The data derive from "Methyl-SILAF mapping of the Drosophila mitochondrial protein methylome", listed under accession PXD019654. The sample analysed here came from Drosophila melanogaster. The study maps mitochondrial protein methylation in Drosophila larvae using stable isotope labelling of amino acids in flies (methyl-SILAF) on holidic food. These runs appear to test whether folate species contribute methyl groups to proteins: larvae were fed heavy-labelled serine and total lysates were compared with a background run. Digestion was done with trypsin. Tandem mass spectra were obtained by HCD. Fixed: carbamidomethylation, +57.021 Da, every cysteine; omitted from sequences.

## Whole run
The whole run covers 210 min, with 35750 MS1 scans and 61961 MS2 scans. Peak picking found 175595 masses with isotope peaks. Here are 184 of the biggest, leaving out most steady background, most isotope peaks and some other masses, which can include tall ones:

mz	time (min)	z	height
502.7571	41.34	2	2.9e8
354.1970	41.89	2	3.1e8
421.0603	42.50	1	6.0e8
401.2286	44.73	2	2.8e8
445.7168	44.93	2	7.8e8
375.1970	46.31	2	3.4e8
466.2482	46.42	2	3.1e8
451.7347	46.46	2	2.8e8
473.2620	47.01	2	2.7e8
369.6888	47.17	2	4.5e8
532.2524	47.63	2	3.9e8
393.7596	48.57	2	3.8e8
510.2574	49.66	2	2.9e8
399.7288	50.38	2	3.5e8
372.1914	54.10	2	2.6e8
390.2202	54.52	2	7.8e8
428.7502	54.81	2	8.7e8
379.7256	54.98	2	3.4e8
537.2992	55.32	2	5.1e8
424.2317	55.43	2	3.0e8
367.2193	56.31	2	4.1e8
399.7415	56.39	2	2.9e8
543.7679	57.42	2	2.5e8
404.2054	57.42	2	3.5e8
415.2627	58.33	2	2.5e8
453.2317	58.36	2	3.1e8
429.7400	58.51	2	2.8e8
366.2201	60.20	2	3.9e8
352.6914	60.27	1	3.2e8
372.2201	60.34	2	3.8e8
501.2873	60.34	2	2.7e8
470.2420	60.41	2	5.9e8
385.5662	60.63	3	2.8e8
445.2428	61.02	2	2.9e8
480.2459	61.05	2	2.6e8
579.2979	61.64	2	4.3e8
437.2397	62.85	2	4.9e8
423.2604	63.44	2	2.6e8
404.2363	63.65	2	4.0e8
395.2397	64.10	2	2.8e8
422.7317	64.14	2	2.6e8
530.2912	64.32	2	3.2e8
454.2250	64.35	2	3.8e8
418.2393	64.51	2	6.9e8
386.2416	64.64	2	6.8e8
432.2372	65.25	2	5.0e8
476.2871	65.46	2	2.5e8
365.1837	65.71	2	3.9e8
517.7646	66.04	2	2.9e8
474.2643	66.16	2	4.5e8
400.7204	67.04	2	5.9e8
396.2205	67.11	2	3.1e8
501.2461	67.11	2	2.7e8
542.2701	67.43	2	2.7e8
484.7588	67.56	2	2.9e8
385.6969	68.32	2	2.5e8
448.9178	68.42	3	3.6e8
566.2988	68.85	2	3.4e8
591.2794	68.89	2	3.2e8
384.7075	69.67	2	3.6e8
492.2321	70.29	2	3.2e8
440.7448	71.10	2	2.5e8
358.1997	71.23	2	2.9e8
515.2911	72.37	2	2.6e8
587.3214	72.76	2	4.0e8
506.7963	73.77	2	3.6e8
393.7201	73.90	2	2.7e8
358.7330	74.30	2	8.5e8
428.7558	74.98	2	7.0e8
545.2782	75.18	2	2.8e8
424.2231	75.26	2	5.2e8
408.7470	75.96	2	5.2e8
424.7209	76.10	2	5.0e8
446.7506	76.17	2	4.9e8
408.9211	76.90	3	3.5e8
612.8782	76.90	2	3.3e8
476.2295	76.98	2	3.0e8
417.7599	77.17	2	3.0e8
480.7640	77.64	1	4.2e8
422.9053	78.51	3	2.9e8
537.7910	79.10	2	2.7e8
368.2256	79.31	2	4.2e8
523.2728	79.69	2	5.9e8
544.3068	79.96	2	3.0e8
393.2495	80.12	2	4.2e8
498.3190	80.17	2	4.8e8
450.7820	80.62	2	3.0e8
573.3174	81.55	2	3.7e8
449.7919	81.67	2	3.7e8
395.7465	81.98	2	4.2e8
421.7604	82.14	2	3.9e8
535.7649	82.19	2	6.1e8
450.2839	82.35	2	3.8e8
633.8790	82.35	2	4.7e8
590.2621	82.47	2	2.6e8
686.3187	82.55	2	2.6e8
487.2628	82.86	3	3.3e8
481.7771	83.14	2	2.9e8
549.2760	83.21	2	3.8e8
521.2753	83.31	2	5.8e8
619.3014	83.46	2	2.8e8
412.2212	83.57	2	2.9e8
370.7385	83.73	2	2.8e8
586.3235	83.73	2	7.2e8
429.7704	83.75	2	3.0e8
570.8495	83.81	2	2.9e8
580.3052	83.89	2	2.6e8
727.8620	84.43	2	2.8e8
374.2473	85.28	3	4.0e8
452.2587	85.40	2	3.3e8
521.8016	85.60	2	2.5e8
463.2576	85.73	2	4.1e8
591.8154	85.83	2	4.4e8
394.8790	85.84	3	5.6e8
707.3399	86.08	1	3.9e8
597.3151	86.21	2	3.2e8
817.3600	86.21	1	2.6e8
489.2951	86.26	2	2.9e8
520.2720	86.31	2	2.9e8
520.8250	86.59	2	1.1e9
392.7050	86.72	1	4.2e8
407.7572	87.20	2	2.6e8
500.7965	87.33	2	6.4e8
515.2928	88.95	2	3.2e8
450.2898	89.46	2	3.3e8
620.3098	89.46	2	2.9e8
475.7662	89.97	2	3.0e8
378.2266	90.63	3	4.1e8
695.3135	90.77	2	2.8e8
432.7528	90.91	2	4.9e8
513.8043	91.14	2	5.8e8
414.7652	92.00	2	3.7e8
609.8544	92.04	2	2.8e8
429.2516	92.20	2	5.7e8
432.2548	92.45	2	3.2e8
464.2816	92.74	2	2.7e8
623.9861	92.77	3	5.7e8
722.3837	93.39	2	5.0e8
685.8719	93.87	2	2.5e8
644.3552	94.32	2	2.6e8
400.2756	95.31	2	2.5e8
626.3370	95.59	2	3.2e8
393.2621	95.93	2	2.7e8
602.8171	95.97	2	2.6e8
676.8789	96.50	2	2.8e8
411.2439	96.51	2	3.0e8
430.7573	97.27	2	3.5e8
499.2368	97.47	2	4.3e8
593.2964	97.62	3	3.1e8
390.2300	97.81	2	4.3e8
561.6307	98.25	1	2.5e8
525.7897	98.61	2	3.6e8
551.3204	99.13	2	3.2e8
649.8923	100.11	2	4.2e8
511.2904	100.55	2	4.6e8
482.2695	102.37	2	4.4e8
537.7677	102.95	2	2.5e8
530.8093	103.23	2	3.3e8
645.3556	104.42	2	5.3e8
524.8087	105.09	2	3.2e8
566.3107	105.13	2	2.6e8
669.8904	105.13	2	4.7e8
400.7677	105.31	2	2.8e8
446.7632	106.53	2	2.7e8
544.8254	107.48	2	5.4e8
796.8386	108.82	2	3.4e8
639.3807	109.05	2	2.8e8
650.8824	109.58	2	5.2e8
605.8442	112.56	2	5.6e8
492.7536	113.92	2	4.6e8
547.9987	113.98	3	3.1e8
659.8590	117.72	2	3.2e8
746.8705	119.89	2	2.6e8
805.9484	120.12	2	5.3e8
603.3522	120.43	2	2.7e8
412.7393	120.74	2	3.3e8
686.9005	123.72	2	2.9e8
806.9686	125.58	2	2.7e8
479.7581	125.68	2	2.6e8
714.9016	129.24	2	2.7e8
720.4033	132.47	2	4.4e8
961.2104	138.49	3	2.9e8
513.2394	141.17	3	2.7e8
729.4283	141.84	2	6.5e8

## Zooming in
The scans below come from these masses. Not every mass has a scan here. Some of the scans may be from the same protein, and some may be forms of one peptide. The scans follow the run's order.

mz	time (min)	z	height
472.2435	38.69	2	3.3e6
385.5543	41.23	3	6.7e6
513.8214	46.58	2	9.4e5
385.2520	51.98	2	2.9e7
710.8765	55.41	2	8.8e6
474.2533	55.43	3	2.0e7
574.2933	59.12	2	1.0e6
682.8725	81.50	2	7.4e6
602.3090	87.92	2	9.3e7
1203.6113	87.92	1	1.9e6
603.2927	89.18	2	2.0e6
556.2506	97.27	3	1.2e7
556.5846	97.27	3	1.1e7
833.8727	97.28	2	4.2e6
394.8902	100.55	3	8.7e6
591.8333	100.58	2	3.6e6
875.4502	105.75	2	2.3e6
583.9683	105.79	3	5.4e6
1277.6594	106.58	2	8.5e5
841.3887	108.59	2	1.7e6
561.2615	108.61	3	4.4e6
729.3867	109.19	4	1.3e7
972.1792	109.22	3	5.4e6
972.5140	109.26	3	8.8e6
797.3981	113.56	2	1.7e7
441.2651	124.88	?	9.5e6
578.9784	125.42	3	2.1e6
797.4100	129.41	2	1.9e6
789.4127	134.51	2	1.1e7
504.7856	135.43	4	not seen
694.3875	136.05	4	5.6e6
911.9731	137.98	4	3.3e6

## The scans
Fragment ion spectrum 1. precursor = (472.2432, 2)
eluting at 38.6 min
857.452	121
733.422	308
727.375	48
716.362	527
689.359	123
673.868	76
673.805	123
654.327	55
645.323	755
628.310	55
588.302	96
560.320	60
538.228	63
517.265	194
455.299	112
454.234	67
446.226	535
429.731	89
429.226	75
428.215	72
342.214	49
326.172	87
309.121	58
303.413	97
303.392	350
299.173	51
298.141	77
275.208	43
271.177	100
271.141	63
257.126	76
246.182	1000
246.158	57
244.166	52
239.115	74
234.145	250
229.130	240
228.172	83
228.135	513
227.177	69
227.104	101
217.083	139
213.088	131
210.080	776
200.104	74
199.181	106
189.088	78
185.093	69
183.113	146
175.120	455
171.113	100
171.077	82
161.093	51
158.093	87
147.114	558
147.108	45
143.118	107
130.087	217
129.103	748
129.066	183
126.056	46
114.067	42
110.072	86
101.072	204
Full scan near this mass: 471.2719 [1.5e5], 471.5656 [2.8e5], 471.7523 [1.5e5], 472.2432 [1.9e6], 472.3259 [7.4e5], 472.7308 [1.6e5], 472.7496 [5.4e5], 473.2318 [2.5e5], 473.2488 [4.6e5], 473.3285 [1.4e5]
Candidates: {"GAVAGAAPDSK": 0.90}
Matched peaks:
a2	101.07
b2	129.07
y1-18	129.10
y1-17	130.09
y1	147.11
internal-AGA	200.10
b3	228.14
y2	234.15
internal-AGAA	271.14
a4	271.18
b4	299.17
y4-18	428.22
y4	446.23
y5	517.27
y6	588.30
y7	645.32
y8	716.36

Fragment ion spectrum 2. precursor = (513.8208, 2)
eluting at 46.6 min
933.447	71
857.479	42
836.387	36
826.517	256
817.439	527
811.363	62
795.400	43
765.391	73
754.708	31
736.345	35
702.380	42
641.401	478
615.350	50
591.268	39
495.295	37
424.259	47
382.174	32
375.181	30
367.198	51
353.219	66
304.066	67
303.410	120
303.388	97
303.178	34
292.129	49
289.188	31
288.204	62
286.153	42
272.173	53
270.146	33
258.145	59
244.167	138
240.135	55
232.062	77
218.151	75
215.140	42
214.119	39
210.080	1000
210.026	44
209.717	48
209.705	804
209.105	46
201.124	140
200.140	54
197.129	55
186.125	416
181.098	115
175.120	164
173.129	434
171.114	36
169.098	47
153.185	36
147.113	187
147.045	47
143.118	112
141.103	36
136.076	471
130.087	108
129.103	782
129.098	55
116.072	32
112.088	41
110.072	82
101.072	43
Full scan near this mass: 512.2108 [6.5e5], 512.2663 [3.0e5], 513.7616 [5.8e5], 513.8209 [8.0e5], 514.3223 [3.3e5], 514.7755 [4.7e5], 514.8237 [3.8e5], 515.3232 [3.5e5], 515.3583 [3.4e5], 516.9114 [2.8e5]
Candidates: {"TVGKPAAIAAK": 0.99}
Matched peaks:
y1-18	129.10
y1-17	130.09
y1	147.11
a2	173.13
y2-18	200.14
b2	201.12
y2	218.15
b3-18	240.14
b3	258.15
y3	289.19
internal-PAAI	353.22
internal-PAAIA	424.26
internal-PAAIAA	495.30
y7	641.40
y9	826.52

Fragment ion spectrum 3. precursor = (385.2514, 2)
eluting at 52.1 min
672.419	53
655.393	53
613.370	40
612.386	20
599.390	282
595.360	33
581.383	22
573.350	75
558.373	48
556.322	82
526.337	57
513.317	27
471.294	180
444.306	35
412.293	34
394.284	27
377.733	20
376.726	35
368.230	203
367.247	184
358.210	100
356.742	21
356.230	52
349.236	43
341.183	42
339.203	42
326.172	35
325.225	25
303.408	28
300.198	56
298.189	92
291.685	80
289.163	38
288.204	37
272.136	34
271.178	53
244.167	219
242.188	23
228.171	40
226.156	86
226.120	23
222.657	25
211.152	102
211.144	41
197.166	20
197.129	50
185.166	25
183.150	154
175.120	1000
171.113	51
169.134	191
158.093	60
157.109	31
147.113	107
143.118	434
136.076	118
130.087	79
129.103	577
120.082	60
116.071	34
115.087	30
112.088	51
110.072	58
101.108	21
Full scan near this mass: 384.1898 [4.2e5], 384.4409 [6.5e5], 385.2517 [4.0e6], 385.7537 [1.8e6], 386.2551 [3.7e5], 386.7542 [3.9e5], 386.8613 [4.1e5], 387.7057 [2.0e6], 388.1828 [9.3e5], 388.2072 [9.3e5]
Candidates: {"VKALNPK": 0.85}
Matched peaks:
imm K	101.11
y1-18	129.10
y1-17	130.09
y1	147.11
b2-17	211.14
y2-18	226.16
b2	228.17
y2	244.17
y3-17	341.18
y3	358.21
b4-18	394.28
b4	412.29
y4	471.29
b5	526.34

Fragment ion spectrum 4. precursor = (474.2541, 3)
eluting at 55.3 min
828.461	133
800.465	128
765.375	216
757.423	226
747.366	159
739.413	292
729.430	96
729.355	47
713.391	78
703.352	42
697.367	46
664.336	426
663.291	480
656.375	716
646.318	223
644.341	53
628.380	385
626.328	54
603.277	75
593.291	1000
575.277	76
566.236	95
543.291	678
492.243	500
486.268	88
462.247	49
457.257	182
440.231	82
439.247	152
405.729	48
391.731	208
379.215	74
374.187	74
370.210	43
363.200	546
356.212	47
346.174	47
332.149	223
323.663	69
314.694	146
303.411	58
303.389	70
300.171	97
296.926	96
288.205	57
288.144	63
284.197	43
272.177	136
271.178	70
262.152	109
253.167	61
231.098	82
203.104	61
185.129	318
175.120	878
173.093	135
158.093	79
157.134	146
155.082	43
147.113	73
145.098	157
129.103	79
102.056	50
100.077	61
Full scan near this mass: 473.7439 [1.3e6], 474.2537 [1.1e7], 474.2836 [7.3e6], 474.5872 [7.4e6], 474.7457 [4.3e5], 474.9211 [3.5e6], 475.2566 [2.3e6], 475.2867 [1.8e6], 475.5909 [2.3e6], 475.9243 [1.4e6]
Candidates: {"LRSEGLTATETSR": 0.99}
Matched peaks:
imm E	102.06
internal-TA-28	145.10
internal-TA-18	155.08
y1-17	158.09
internal-TA	173.09
y1	175.12
internal-TE-28	203.10
internal-TE	231.10
b2-17	253.17
y2	262.15
y5-18(2+)	288.14
y6-18(2+)	323.66
internal-TET	332.15
y3-17	346.17
y3	363.20
b7-18(2+)	370.21
y7-18(2+)	374.19
b7(2+)	379.22
b8-18(2+)	405.73
b4	486.27
y4	492.24
b5	543.29
y5-18	575.28
y5	593.29
a6	628.38
y6-18	646.32
b6	656.38
a7	729.43
b7-18	739.41
y7-18	747.37
b7	757.42
y7	765.38
a8	800.47
b8	828.46

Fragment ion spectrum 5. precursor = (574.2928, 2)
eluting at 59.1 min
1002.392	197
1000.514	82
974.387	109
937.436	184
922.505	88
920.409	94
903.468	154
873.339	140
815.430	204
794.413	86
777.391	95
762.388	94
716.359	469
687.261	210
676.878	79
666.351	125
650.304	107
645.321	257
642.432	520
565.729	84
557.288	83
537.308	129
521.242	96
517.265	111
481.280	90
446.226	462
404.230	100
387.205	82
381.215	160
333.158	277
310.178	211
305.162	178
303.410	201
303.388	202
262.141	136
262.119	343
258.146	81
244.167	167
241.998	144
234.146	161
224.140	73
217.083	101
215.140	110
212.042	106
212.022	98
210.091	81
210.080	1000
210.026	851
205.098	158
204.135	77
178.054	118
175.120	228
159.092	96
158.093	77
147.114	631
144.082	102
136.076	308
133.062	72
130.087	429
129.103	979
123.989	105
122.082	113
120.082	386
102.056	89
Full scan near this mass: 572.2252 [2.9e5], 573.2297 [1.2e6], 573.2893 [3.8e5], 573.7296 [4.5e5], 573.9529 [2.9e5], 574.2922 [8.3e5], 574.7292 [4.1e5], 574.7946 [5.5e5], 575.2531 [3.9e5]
Against scan 1, this peptide measures about 204.10 Da heavier. Recurring here: that scan's y1, y2, y4, y5, y7 and y8. Moved by the same mass: scan 1's b2 to 333.16 (b4 here).
Candidates: {"FGGAVAGAAPDSK": 0.99}
Matched peaks:
imm F	120.08
y1-18	129.10
y1-17	130.09
y1	147.11
b2	205.10
y2	234.15
b3	262.12
a4	305.16
b4	333.16
y4	446.23
y5	517.27
y7	645.32
y8	716.36
y9	815.43
y12	1000.51

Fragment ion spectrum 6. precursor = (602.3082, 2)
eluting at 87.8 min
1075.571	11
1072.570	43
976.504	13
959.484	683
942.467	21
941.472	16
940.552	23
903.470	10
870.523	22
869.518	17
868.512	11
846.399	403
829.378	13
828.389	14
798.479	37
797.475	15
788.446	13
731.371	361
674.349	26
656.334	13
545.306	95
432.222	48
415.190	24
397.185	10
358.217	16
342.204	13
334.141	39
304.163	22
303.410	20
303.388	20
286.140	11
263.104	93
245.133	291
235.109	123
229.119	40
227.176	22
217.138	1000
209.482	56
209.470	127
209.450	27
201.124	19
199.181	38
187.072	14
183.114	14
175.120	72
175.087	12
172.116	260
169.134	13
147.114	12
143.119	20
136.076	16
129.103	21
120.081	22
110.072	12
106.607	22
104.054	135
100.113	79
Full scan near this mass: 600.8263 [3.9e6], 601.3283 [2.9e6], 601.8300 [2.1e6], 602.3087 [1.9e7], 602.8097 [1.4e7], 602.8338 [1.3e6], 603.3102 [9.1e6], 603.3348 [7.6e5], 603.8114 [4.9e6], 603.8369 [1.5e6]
Candidates: {"MILDGEIQER": 0.99}
Matched peaks:
imm M	104.05
y1	175.12
internal-GE	187.07
internal-IL-28	199.18
internal-LD-28	201.12
a2	217.14
internal-IL	227.18
internal-LD	229.12
b2	245.13
internal-LDG	286.14
y2	304.16
internal-ILD	342.20
b3	358.22
y3	432.22
y4	545.31
y5-18	656.33
y5	674.35
y6	731.37
y7-18	828.39
y7-17	829.38
y7	846.40
y8-18	941.47
y8	959.48
y9	1072.57

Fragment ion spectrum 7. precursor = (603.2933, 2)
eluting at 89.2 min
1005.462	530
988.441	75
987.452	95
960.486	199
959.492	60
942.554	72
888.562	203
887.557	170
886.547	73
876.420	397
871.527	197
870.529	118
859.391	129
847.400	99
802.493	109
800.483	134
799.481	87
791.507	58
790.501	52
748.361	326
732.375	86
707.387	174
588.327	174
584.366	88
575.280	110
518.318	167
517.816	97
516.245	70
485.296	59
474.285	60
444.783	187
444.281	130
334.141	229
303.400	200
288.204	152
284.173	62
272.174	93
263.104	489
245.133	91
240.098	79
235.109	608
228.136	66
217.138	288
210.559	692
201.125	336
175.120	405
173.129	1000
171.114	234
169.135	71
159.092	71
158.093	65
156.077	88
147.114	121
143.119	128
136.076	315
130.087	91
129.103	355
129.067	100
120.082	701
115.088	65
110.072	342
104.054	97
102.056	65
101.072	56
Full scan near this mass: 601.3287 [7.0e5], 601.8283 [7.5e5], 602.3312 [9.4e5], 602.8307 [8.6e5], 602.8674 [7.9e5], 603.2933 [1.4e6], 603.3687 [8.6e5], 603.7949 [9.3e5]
Candidates: {"SLEQCNWIR": 0.99}
Matched peaks:
imm Q	101.07
imm E	102.06
y1-17	158.09
imm W	159.09
a2	173.13
y1	175.12
b2	201.13
y2	288.20
y3	474.29
y4	588.33
y5	748.36
y6-17	859.39
y6	876.42
y7-18	987.45
y7-17	988.44
y7	1005.46

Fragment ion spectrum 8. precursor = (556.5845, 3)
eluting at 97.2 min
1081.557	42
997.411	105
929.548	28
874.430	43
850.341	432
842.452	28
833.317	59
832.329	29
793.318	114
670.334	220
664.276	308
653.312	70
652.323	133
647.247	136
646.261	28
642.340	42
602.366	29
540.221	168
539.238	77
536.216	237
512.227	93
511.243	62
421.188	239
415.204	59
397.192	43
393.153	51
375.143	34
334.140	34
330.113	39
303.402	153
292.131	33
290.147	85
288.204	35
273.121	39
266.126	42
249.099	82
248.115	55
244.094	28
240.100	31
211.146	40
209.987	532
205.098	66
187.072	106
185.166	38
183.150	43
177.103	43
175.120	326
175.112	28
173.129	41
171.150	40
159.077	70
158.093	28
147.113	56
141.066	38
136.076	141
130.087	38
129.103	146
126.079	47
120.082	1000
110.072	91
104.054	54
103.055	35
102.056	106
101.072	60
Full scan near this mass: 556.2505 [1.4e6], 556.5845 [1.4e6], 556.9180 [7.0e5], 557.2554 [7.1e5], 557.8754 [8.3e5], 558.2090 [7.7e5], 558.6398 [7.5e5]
Candidates: {"QHSGFLFGEQDMDR via the M+1 peak": 0.99}
Matched peaks:
a1	101.07
imm E	102.06
imm M	104.05
imm H	110.07
imm F	120.08
y1-17	158.09
internal-GE-28	159.08
y1	175.12
internal-GF-28	177.10
internal-GE	187.07
internal-GF	205.10
internal-QD	244.09
b2-18	248.12
b2-17	249.10
b2	266.13
y2-17	273.12
y2	290.15
internal-SGF	292.13
internal-FGE	334.14
b4-17	393.15
y3	421.19
y4	536.22
b5-18	539.24
b5-17	540.22
a6	642.34
y5-18	646.26
y5-17	647.25
b6-18	652.32
b6-17	653.31
y5	664.28
b6	670.33
y6	793.32
y7-18	832.33
y7-17	833.32
y7	850.34
b8	874.43
y8	997.41

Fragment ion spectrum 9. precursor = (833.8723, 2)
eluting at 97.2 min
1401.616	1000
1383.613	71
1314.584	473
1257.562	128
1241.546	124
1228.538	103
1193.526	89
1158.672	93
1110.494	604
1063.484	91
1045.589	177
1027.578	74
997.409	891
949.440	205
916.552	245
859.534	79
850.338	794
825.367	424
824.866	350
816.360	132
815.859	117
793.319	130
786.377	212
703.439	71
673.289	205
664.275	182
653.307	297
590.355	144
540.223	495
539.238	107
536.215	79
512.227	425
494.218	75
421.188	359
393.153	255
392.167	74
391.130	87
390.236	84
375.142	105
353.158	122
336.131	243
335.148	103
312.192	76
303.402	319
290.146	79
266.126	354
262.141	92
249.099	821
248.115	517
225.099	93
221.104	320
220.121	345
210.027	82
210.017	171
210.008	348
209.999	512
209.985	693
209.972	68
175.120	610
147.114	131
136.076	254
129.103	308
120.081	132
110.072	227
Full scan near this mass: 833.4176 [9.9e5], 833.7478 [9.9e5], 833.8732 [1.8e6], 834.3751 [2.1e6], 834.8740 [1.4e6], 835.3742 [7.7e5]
Candidates: {"QHSGFLFGEQDMDR": 0.99}
Matched peaks:
imm H	110.07
imm F	120.08
y1	175.12
internal-HS	225.10
b2-18	248.12
b2-17	249.10
b2	266.13
y2	290.15
b3-18	335.15
b3-17	336.13
b3	353.16
b4-18	392.17
b4-17	393.15
y3	421.19
y4	536.22
b5-18	539.24
b5-17	540.22
b6-17	653.31
y5	664.28
y6	793.32
prec-18(2+)	824.87
prec-18(2+)+i	825.37
y7	850.34
y8	997.41
y9	1110.49
b11-18	1228.54
y10	1257.56
y11	1314.58
y12-18	1383.61
y12	1401.62

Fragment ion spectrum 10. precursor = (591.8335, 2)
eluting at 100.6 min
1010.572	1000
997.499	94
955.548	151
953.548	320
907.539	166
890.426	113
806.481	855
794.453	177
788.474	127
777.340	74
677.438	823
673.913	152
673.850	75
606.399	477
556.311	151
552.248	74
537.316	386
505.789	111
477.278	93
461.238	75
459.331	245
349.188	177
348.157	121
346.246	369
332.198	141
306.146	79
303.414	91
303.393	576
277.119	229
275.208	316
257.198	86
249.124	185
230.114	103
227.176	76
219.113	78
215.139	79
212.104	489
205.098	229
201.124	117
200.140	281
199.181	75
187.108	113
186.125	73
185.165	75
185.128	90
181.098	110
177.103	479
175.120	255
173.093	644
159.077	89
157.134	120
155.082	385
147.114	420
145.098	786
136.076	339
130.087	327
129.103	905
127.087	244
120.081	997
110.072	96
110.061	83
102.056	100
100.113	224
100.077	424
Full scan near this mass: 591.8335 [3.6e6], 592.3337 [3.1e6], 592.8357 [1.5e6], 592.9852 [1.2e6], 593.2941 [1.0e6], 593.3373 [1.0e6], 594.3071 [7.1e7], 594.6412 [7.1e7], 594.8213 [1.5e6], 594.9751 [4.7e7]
Candidates: {"ATGFEAFLAKK": 0.99}
Matched peaks:
imm E	102.06
imm F	120.08
y1-18	129.10
y1-17	130.09
a2	145.10
y1	147.11
b2-18	155.08
internal-LA-28	157.13
internal-TG	159.08
b2	173.09
internal-GF-28	177.10
internal-LA	185.13
internal-AK	200.14
internal-GF	205.10
b3-18	212.10
internal-AF	219.11
b3	230.11
internal-FE-28	249.12
y2-18	257.20
y2	275.21
internal-FE	277.12
internal-TGF	306.15
internal-AFL	332.20
y3	346.25
internal-FEA	348.16
y4	459.33
internal-EAFL	461.24
y8(2+)	477.28
y9(2+)	505.79
y10(2+)	556.31
y5	606.40
y6	677.44
y7-18	788.47
y7	806.48
y8	953.55
y9	1010.57

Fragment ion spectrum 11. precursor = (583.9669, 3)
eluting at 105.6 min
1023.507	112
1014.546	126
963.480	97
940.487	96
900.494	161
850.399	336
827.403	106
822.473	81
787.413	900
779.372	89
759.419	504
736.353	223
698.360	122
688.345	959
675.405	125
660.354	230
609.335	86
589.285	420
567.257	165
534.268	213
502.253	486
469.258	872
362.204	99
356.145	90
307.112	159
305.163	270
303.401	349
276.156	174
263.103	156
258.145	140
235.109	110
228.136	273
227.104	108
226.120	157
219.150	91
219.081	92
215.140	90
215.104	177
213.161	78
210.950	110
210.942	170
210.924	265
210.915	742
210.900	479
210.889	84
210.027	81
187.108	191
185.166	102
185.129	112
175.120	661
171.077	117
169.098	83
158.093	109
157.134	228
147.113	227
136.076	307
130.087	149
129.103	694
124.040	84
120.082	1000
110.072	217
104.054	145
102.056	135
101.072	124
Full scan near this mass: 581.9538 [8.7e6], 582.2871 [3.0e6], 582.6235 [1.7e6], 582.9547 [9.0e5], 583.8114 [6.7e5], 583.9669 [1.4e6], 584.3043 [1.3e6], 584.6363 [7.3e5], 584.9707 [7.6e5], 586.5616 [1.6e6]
Candidates: {"RFETPGVLNFSPEEK": 0.99}
Matched peaks:
imm E	102.06
imm F	120.08
y1-18	129.10
y1-17	130.09
y1	147.11
y2-18	258.15
y2	276.16
internal-PEE	356.15
y4	502.25
b4	534.27
y5	589.29
b6	688.35
y6	736.35
a7	759.42
b7	787.41
y7	850.40
b8	900.49
y8	963.48
b9	1014.55

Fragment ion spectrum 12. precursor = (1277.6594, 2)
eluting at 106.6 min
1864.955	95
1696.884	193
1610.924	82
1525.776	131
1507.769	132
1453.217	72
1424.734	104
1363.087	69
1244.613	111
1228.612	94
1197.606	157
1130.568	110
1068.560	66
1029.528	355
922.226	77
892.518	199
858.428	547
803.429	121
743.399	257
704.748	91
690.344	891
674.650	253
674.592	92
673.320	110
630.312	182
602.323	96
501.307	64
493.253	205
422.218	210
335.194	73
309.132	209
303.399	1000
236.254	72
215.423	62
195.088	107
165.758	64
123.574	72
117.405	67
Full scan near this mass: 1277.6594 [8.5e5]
Candidates: {"GHNIAHLDPLEINTPELPGNSSTK": 0.99}
Matched peaks:
b2	195.09
b3	309.13
y3	335.19
b4	422.22
b5	493.25
b6	630.31
y7-17	673.32
y7	690.34
b7	743.40
y8	803.43
b8	858.43
y10	1029.53
b10	1068.56
y11	1130.57
b11	1197.61
y12	1244.61
b13	1424.73
b14-18	1507.77
b14	1525.78
y16	1696.88
b17	1864.96

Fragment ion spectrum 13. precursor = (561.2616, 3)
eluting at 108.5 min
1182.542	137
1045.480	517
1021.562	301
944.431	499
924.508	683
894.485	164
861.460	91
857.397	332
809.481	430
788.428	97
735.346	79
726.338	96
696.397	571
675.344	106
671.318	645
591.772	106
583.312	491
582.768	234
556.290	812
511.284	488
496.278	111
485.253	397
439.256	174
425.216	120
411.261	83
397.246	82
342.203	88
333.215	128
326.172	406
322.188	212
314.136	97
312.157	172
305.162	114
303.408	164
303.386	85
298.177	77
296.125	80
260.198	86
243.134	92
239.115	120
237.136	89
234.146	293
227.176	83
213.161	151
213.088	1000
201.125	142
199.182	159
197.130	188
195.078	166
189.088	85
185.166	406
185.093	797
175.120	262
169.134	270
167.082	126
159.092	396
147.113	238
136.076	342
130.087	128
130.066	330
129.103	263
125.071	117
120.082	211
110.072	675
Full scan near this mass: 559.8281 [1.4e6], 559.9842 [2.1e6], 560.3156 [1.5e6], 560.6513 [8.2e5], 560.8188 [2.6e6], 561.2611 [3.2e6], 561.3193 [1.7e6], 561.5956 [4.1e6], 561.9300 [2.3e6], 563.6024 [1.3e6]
Candidates: {"DPTSVHTSWDAYFR": 0.99}
Matched peaks:
imm H	110.07
imm F	120.08
imm Y	136.08
imm W	159.09
y1	175.12
a2	185.09
internal-TS	189.09
b2-18	195.08
b2	213.09
internal-VH	237.14
internal-HT	239.12
b3-18	296.13
y2-17	305.16
b3	314.14
y2	322.19
internal-TSVH	425.22
y3	485.25
y4	556.29
y9-18(2+)	582.77
y9(2+)	591.77
y5	671.32
y12-18(2+)	726.34
y12(2+)	735.35
y6	857.40
y7	944.43
y8	1045.48
y9	1182.54

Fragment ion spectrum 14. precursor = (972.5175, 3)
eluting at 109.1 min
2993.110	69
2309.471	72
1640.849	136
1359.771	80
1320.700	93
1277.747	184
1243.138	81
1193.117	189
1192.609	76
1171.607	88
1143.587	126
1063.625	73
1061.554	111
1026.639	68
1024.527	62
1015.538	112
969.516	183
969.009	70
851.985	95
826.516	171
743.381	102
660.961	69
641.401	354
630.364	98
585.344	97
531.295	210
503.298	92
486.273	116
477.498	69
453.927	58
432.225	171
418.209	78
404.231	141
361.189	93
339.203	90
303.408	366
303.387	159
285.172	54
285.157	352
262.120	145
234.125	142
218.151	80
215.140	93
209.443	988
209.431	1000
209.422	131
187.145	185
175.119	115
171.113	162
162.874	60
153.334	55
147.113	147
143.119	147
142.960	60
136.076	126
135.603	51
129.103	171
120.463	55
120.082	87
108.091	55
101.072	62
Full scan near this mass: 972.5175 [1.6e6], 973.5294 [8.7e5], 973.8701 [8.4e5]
Candidates: {"GINFVVYGQPQGHSAMAMTVGKPAAIAAK via the M+1 peak": 0.85}
Matched peaks:
imm Q	101.07
imm F	120.08
y1-18	129.10
imm Y	136.08
a2	143.12
y1	147.11
b2	171.11
y2	218.15
b3	285.16
internal-NFV	361.19
a4	404.23
b4	432.23
a5	503.30
b5	531.30
b6	630.36
y7	641.40
y9	826.52
y20(2+)	969.01
y20(2+)+i	969.52
y21-17(2+)	1024.53
y11	1026.64
y22(2+)	1061.55
y24(2+)	1192.61
y24(2+)+i	1193.12

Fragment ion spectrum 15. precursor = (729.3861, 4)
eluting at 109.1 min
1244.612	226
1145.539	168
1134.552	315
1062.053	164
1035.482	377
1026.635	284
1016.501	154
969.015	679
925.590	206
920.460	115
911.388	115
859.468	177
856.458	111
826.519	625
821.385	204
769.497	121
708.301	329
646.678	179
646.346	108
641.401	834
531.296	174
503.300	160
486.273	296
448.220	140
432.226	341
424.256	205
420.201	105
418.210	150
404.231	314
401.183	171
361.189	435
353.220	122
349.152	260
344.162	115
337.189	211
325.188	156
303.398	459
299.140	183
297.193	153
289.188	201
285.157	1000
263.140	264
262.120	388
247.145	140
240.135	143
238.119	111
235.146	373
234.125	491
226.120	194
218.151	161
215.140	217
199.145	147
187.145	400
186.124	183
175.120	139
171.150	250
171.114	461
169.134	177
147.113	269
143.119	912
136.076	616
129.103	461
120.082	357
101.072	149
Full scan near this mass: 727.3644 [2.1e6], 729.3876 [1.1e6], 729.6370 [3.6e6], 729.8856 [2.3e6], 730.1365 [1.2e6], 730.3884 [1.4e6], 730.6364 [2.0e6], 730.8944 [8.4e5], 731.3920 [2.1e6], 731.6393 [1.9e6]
Compared with scan 2, the neutral mass is about 1887.89 Da heavier. Recurring here: scan 2's y1, y2, y3, y7 and y9.
Candidates: {"GINFVVYGQPQGHSAMAMTVGKPAAIAAK": 0.99}
Matched peaks:
imm Q	101.07
imm F	120.08
y1-18	129.10
imm Y	136.08
a2	143.12
y1	147.11
b2	171.11
internal-VV-28	171.15
internal-GK	186.12
internal-VV	199.15
y2	218.15
internal-NF-28	234.13
internal-VY-28	235.15
internal-PAA	240.14
internal-FV	247.15
internal-NF	262.12
internal-VY	263.14
b3	285.16
y3	289.19
internal-KPA	297.19
internal-YGQ	349.15
internal-PAAI	353.22
internal-NFV	361.19
a4	404.23
internal-PQGH	420.20
b4	432.23
internal-VYGQ	448.22
a5	503.30
b5	531.30
y7	641.40
y20(3+)	646.35
y20(3+)+i	646.68
y8	769.50
y9	826.52
y18(2+)	856.46
y10	925.59
y20(2+)	969.02
y11	1026.64
Probable co-eluting peptide: AGPVVDVLGDEMTR, 2+, precursor 729.87. Ions: y1 175.12, b3 226.12, b4 325.19, b5 424.26, y6 708.30, y7 821.39, y8 920.46, y9 1035.48, y10 1134.55

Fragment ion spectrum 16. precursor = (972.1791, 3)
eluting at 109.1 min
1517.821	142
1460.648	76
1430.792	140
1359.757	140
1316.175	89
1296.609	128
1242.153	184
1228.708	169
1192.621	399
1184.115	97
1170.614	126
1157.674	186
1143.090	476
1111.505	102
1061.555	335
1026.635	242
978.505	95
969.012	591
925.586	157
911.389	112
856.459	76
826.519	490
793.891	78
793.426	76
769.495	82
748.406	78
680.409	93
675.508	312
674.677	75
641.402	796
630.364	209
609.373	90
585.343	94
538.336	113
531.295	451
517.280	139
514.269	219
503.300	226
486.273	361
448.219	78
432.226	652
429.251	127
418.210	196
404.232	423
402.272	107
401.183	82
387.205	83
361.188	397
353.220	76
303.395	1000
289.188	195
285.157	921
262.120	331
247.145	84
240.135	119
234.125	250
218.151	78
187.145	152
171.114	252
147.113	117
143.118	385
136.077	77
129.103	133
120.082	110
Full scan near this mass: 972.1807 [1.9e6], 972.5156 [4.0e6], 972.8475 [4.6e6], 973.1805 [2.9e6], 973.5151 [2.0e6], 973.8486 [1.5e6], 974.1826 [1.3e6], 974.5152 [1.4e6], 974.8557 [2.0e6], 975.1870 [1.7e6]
Same neutral mass as scan 15, at another charge and at about the same time. Recurring here: scan 15's y3, y7, y8, y9, y10, y11, y18(2+) and y20(2+).
Candidates: {"GINFVVYGQPQGHSAMAMTVGKPAAIAAK": 0.99}
Matched peaks:
imm F	120.08
y1-18	129.10
imm Y	136.08
a2	143.12
y1	147.11
b2	171.11
y2	218.15
internal-NF-28	234.13
internal-PAA	240.14
internal-FV	247.15
internal-NF	262.12
b3	285.16
y3	289.19
internal-PAAI	353.22
internal-NFV	361.19
y4	402.27
a4	404.23
b4	432.23
internal-VYGQ	448.22
a5	503.30
b5-17	514.27
b5	531.30
b6	630.36
y7	641.40
y8	769.50
b7	793.43
y9	826.52
y18(2+)	856.46
y10	925.59
y20(2+)	969.01
b9	978.51
y11	1026.64
y22(2+)	1061.56
y23(2+)	1143.09
y12	1157.67
y24-17(2+)	1184.12
y24(2+)	1192.62
y13	1228.71
y25(2+)	1242.15
y14	1359.76
y15	1430.79
y16	1517.82

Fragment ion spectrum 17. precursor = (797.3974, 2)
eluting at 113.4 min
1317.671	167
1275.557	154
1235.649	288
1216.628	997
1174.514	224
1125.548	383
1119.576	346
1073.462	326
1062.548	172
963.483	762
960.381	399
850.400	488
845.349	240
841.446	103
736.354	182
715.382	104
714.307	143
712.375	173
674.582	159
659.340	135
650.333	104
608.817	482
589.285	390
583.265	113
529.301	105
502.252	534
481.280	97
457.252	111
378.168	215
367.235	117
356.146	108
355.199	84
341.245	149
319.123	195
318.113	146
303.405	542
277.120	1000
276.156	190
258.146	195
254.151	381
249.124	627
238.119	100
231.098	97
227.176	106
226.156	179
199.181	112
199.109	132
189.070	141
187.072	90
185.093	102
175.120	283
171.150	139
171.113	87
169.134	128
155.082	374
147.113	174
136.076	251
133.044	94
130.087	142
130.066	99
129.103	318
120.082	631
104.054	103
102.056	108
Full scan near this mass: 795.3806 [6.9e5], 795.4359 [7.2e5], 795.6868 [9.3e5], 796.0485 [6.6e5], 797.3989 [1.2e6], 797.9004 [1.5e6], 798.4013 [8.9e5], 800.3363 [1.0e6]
Against scan 11, the neutral mass is about 156.10 Da lighter. The peaks in common include scan 11's y1, y2, y4, y5, y6, y7 and y8. Moved by the same mass: scan 11's b4 to 378.17 (b3 here).
Candidates: {"FETPGVLNFSPEEK": 0.99}
Matched peaks:
imm E	102.06
imm F	120.08
y1-18	129.10
y1-17	130.09
y1	147.11
internal-PG	155.08
internal-TP-28	171.11
internal-SP	185.09
internal-TP	199.11
internal-ET	231.10
a2	249.12
internal-PGV	254.15
y2-18	258.15
y2	276.16
b2	277.12
internal-TPGV	355.20
internal-PEE	356.15
internal-PGVL	367.24
b3	378.17
internal-PGVLN	481.28
y4	502.25
y5	589.29
y11(2+)	608.82
y12-18(2+)	650.33
y12(2+)	659.34
y6	736.35
y7	850.40
y8	963.48
y9	1062.55
y10	1119.58
y11	1216.63
y12	1317.67
Probable co-eluting peptide: MGETTIDMMYGGMR, 2+, precursor 796.84. Ions: y1 175.12, b2 189.07, b3 318.11, y5 583.27, y6 714.31, y7 845.35, y8 960.38, y9 1073.46, y10 1174.51, y11 1275.56

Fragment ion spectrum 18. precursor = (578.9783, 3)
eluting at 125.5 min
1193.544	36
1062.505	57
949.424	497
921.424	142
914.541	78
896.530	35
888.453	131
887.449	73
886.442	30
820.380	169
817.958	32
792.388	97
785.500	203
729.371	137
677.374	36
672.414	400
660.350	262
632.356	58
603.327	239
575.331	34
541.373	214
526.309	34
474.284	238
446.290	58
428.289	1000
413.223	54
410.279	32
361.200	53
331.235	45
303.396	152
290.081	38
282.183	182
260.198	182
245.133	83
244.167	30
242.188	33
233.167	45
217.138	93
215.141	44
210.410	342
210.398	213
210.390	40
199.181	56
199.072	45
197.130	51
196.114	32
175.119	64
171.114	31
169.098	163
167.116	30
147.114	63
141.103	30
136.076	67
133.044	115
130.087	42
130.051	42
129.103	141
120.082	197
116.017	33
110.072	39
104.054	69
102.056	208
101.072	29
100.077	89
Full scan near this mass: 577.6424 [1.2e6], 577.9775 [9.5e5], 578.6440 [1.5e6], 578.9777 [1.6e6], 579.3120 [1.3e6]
Candidates: {"RFGLEGCEIMIPALK via the M+1 peak": 0.99}
Matched peaks:
imm E	102.06
imm M	104.05
imm F	120.08
y1-18	129.10
y1-17	130.09
imm C(cam)	133.04
internal-PA-28	141.10
y1	147.11
internal-PA	169.10
internal-GL	171.11
internal-IM-28	217.14
y2-18	242.19
internal-IM	245.13
y2	260.20
internal-IPA	282.18
internal-CE	290.08
y3	331.24
b3	361.20
y4-18	410.28
internal-MIPA	413.22
y4	428.29
a4	446.29
b4	474.28
y5	541.37
a5	575.33
b5	603.33
a6	632.36
b6	660.35
y6	672.41
y7	785.50
a7	792.39
b7	820.38
y8-18	896.53
y8	914.54
a8	921.42
b8	949.42
b9	1062.51
b10	1193.54

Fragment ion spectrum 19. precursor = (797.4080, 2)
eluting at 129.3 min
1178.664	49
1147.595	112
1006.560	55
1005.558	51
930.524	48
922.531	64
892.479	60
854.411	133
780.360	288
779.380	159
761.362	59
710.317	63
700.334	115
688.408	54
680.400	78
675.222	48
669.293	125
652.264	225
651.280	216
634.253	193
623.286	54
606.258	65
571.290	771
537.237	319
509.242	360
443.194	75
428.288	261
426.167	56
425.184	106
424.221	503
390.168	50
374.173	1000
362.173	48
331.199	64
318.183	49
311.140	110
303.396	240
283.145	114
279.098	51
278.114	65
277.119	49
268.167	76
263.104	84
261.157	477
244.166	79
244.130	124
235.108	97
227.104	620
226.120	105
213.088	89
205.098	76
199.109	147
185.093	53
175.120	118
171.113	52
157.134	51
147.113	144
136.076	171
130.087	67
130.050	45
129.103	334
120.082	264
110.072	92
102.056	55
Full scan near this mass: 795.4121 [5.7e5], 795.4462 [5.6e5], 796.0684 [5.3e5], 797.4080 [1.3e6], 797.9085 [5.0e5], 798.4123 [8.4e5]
Candidates: {"FGLEGCEIM(ox)IPALK": 0.90}
Matched peaks:
imm E	102.06
imm F	120.08
y1-18	129.10
y1-17	130.09
y1	147.11
b2	205.10
b3	318.18
y4	428.29
y6	688.41
y10	1147.60

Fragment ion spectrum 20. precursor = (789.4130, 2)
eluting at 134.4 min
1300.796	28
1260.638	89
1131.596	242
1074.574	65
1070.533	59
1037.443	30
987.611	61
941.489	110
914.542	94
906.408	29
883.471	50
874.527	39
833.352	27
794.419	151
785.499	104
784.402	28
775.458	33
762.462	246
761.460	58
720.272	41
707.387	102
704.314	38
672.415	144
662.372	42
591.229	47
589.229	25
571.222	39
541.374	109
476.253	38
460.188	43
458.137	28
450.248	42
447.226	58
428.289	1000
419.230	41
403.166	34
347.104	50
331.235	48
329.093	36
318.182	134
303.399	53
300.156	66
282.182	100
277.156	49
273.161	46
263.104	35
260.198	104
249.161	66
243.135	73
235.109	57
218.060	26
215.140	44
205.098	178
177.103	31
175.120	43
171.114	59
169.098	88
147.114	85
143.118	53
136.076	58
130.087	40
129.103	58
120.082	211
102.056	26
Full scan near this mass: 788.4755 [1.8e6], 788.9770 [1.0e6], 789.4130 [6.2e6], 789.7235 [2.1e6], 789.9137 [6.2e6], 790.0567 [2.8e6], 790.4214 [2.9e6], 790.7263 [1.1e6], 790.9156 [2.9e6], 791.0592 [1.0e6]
Compared with scan 19, this peptide measures about 15.99 Da lighter. The peaks in common include scan 19's b2, b3, y1 and y4. Shifted by that mass: scan 19's y6 to 672.42, y10 to 1131.60.
Candidates: {"FGLEGCEIMIPALK": 0.99}
Matched peaks:
imm E	102.06
imm F	120.08
y1-18	129.10
y1-17	130.09
internal-GL-28	143.12
y1	147.11
internal-PA	169.10
internal-GL	171.11
a2	177.10
b2	205.10
internal-LE-28	215.14
internal-GC	218.06
internal-LE	243.14
y2	260.20
internal-IPA	282.18
internal-GLE	300.16
b3	318.18
internal-EGC-18	329.09
y3	331.24
internal-EGC	347.10
internal-CEI	403.17
a4	419.23
y4	428.29
b4	447.23
internal-LEGC	460.19
y5	541.37
y6	672.42
y7	785.50
b8	906.41
y8	914.54
b9	1037.44
y9	1074.57
y10	1131.60
y11	1260.64
Probable co-eluting peptide: DFVLHTAVNDGQEFSGSIFQR, 3+, precursor 789.72. Ions: y1 175.12, b2 263.10, y3 450.25, y6 707.39, b7 784.40, y7 794.42, b8 883.47, y8 941.49, y9 1070.53

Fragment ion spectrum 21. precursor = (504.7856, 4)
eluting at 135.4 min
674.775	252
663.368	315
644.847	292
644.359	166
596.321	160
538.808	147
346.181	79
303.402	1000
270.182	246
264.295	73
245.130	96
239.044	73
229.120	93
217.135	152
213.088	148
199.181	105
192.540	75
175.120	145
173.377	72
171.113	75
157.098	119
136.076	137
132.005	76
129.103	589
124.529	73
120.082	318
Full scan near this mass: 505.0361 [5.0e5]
Candidates: {"GVLLPFTPDIYRPMLQR": 0.90}
Matched peaks:
imm F	120.08
a2	129.10
imm Y	136.08
b2	157.10
y1	175.12
internal-PD	213.09
internal-PF-28	217.14
internal-DI	229.12
internal-PF	245.13
b3	270.18
internal-PFT	346.18
y8(2+)	538.81
y9(2+)	596.32
y5	644.36
y10(2+)	644.85

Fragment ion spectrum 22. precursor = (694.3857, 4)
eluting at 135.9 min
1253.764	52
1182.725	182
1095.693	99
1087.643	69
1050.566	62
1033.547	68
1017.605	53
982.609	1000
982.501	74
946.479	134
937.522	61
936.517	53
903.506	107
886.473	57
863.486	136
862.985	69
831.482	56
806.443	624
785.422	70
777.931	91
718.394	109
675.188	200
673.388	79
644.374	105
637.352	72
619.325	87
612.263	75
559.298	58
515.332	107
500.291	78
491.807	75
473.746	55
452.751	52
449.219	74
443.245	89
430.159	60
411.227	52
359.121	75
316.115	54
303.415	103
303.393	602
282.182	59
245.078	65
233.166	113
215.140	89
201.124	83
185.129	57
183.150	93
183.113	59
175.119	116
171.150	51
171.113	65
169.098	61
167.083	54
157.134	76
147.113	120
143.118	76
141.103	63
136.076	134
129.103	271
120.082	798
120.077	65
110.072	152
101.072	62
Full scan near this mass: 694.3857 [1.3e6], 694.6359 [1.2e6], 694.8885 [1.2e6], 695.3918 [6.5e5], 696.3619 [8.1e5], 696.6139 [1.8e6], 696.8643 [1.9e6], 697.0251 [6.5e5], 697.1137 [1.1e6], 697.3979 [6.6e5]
Candidates: {"QFKLPSTTFIGGDEASLPLKEILNR": 0.90}
Matched peaks:
a1	101.07
imm F	120.08
internal-IG-28	143.12
internal-IG	171.11
y1	175.12
internal-SL-18	183.11
internal-SL	201.12
internal-DE	245.08
internal-DEA	316.12
internal-GGDE	359.12
b8-18(2+)	443.25
y8(2+)	491.81
b4-17	500.29
y4	515.33
y5	644.37
y14(2+)	777.93
b7-17	785.42
y15(2+)	806.44
y16(2+)	862.99
y16(2+)+i	863.49
b8-17	886.47
y17(2+)	936.52
y8	982.61
b9-17	1033.55
b9	1050.57
y9	1095.69
y10	1182.73
y11	1253.76

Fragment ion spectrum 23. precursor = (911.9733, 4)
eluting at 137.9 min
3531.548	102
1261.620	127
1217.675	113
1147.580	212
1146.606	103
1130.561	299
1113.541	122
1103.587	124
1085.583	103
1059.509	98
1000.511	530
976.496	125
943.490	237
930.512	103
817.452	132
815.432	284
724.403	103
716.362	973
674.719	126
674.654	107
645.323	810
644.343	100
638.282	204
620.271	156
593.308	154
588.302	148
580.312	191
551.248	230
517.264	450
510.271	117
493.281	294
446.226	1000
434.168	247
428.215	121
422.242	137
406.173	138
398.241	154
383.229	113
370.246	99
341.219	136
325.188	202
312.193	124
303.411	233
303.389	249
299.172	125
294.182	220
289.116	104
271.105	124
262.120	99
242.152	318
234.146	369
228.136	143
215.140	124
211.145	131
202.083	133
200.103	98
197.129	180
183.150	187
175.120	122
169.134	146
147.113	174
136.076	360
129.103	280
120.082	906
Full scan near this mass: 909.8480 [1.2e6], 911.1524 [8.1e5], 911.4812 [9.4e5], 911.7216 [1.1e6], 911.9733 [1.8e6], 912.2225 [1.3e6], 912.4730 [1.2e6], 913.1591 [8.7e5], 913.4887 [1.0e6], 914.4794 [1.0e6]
Candidates: {"SNSYVSPPNLAPVQANTLPLTAFNFGGAVAGAAPDSK via the M+1 peak": 0.90, "SNSYVSPPNLAPVQAN(deam)TLPLTAFNFGGAVAGAAPDSK": 0.10}
Deamidation and a 13C precursor both add about 1 Da.
Matched peaks (top candidate):
imm F	120.08
y1-18	129.10
imm Y	136.08
y1	147.11
internal-PV-28	169.13
internal-LP-28	183.15
internal-PV	197.13
internal-QA	200.10
b2	202.08
internal-LP	211.15
internal-TL	215.14
internal-NL	228.14
y2	234.15
internal-AVA	242.15
internal-FN	262.12
b3-18	271.11
b3	289.12
internal-TLP-18	294.18
internal-NLA	299.17
internal-TLP	312.19
internal-PNL	325.19
internal-PLTA	383.23
internal-PPNL	422.24
y4-18	428.22
b4-18	434.17
y4	446.23
internal-PPNLA	493.28
internal-PVQAN	510.27
y5	517.26
b5	551.25
y6	588.30
b6-18	620.27
b6	638.28
internal-PLTAFN	644.34
y7	645.32
y8	716.36
y9	815.43
y11	943.49
y12	1000.51
b10	1059.51
b11	1130.56
y13	1147.58
y14	1261.62

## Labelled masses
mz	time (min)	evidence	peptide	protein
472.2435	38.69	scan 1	GAVAGAAPDSK	Ogdh1
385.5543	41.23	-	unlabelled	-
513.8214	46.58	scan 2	TVGKPAAIAAK	Alpha-aminoadipic semialdehyde synthase, mitochondrial (Q6NP53)
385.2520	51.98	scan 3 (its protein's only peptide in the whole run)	VKALNPK	Echinoid (Q9BN17) (rests on one peptide)
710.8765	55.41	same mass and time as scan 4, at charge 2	LRSEGLTATETSR	Alpha-aminoadipic semialdehyde synthase, mitochondrial (Q6NP53)
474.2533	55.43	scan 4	LRSEGLTATETSR	Alpha-aminoadipic semialdehyde synthase, mitochondrial (Q6NP53)
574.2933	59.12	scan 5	FGGAVAGAAPDSK	Ogdh1
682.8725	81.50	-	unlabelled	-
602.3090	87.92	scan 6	MILDGEIQER	Alpha-aminoadipic semialdehyde synthase, mitochondrial (Q6NP53)
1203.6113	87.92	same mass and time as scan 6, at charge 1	MILDGEIQER	Alpha-aminoadipic semialdehyde synthase, mitochondrial (Q6NP53)
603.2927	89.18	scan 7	SLEQCNWIR	Ogdh1
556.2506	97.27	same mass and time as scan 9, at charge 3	QHSGFLFGEQDMDR	a variant or close relative of Ogdh1
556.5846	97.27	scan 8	QHSGFLFGEQDMDR via the M+1 peak	a variant or close relative of Ogdh1
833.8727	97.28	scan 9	QHSGFLFGEQDMDR	a variant or close relative of Ogdh1
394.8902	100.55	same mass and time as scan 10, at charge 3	ATGFEAFLAKK	Ogdh1
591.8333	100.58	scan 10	ATGFEAFLAKK	Ogdh1
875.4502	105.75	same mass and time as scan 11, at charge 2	RFETPGVLNFSPEEK	Ogdh1
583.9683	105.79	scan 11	RFETPGVLNFSPEEK	Ogdh1
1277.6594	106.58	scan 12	GHNIAHLDPLEINTPELPGNSSTK	Ogdh1
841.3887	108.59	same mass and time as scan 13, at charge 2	DPTSVHTSWDAYFR	Ogdh1
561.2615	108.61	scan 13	DPTSVHTSWDAYFR	Ogdh1
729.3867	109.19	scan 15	GINFVVYGQPQGHSAMAMTVGKPAAIAAK	Alpha-aminoadipic semialdehyde synthase, mitochondrial (Q6NP53)
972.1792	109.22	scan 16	GINFVVYGQPQGHSAMAMTVGKPAAIAAK	Alpha-aminoadipic semialdehyde synthase, mitochondrial (Q6NP53)
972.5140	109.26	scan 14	GINFVVYGQPQGHSAMAMTVGKPAAIAAK via the M+1 peak	Alpha-aminoadipic semialdehyde synthase, mitochondrial (Q6NP53)
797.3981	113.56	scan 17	FETPGVLNFSPEEK	Ogdh1
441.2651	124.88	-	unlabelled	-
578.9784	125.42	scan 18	RFGLEGCEIMIPALK via the M+1 peak	Ogdh1
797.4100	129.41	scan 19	FGLEGCEIM(ox)IPALK	Ogdh1
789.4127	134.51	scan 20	FGLEGCEIMIPALK	Ogdh1
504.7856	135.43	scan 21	GVLLPFTPDIYRPMLQR	Alpha-aminoadipic semialdehyde synthase, mitochondrial (Q6NP53)
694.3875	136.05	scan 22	QFKLPSTTFIGGDEASLPLKEILNR	Ogdh1
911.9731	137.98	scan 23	SNSYVSPPNLAPVQANTLPLTAFNFGGAVAGAAPDSK via the M+1 peak	Ogdh1

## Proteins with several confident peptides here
- Scans 1, 5, 7, 8, 9, 10, 11, 12, 13, 17, 18, 19, 20, 22 and 23: 13 peptides of 2-oxoglutarate dehydrogenase, mitochondrial (Ogdh1, A8JNU6) or of its close relatives.
- Scans 2, 4, 6, 14, 15, 16 and 21: 5 peptides of Alpha-aminoadipic semialdehyde synthase, mitochondrial (BEST:CK02318, Q6NP53). These scans cover residues 893-961 of its 964 residues.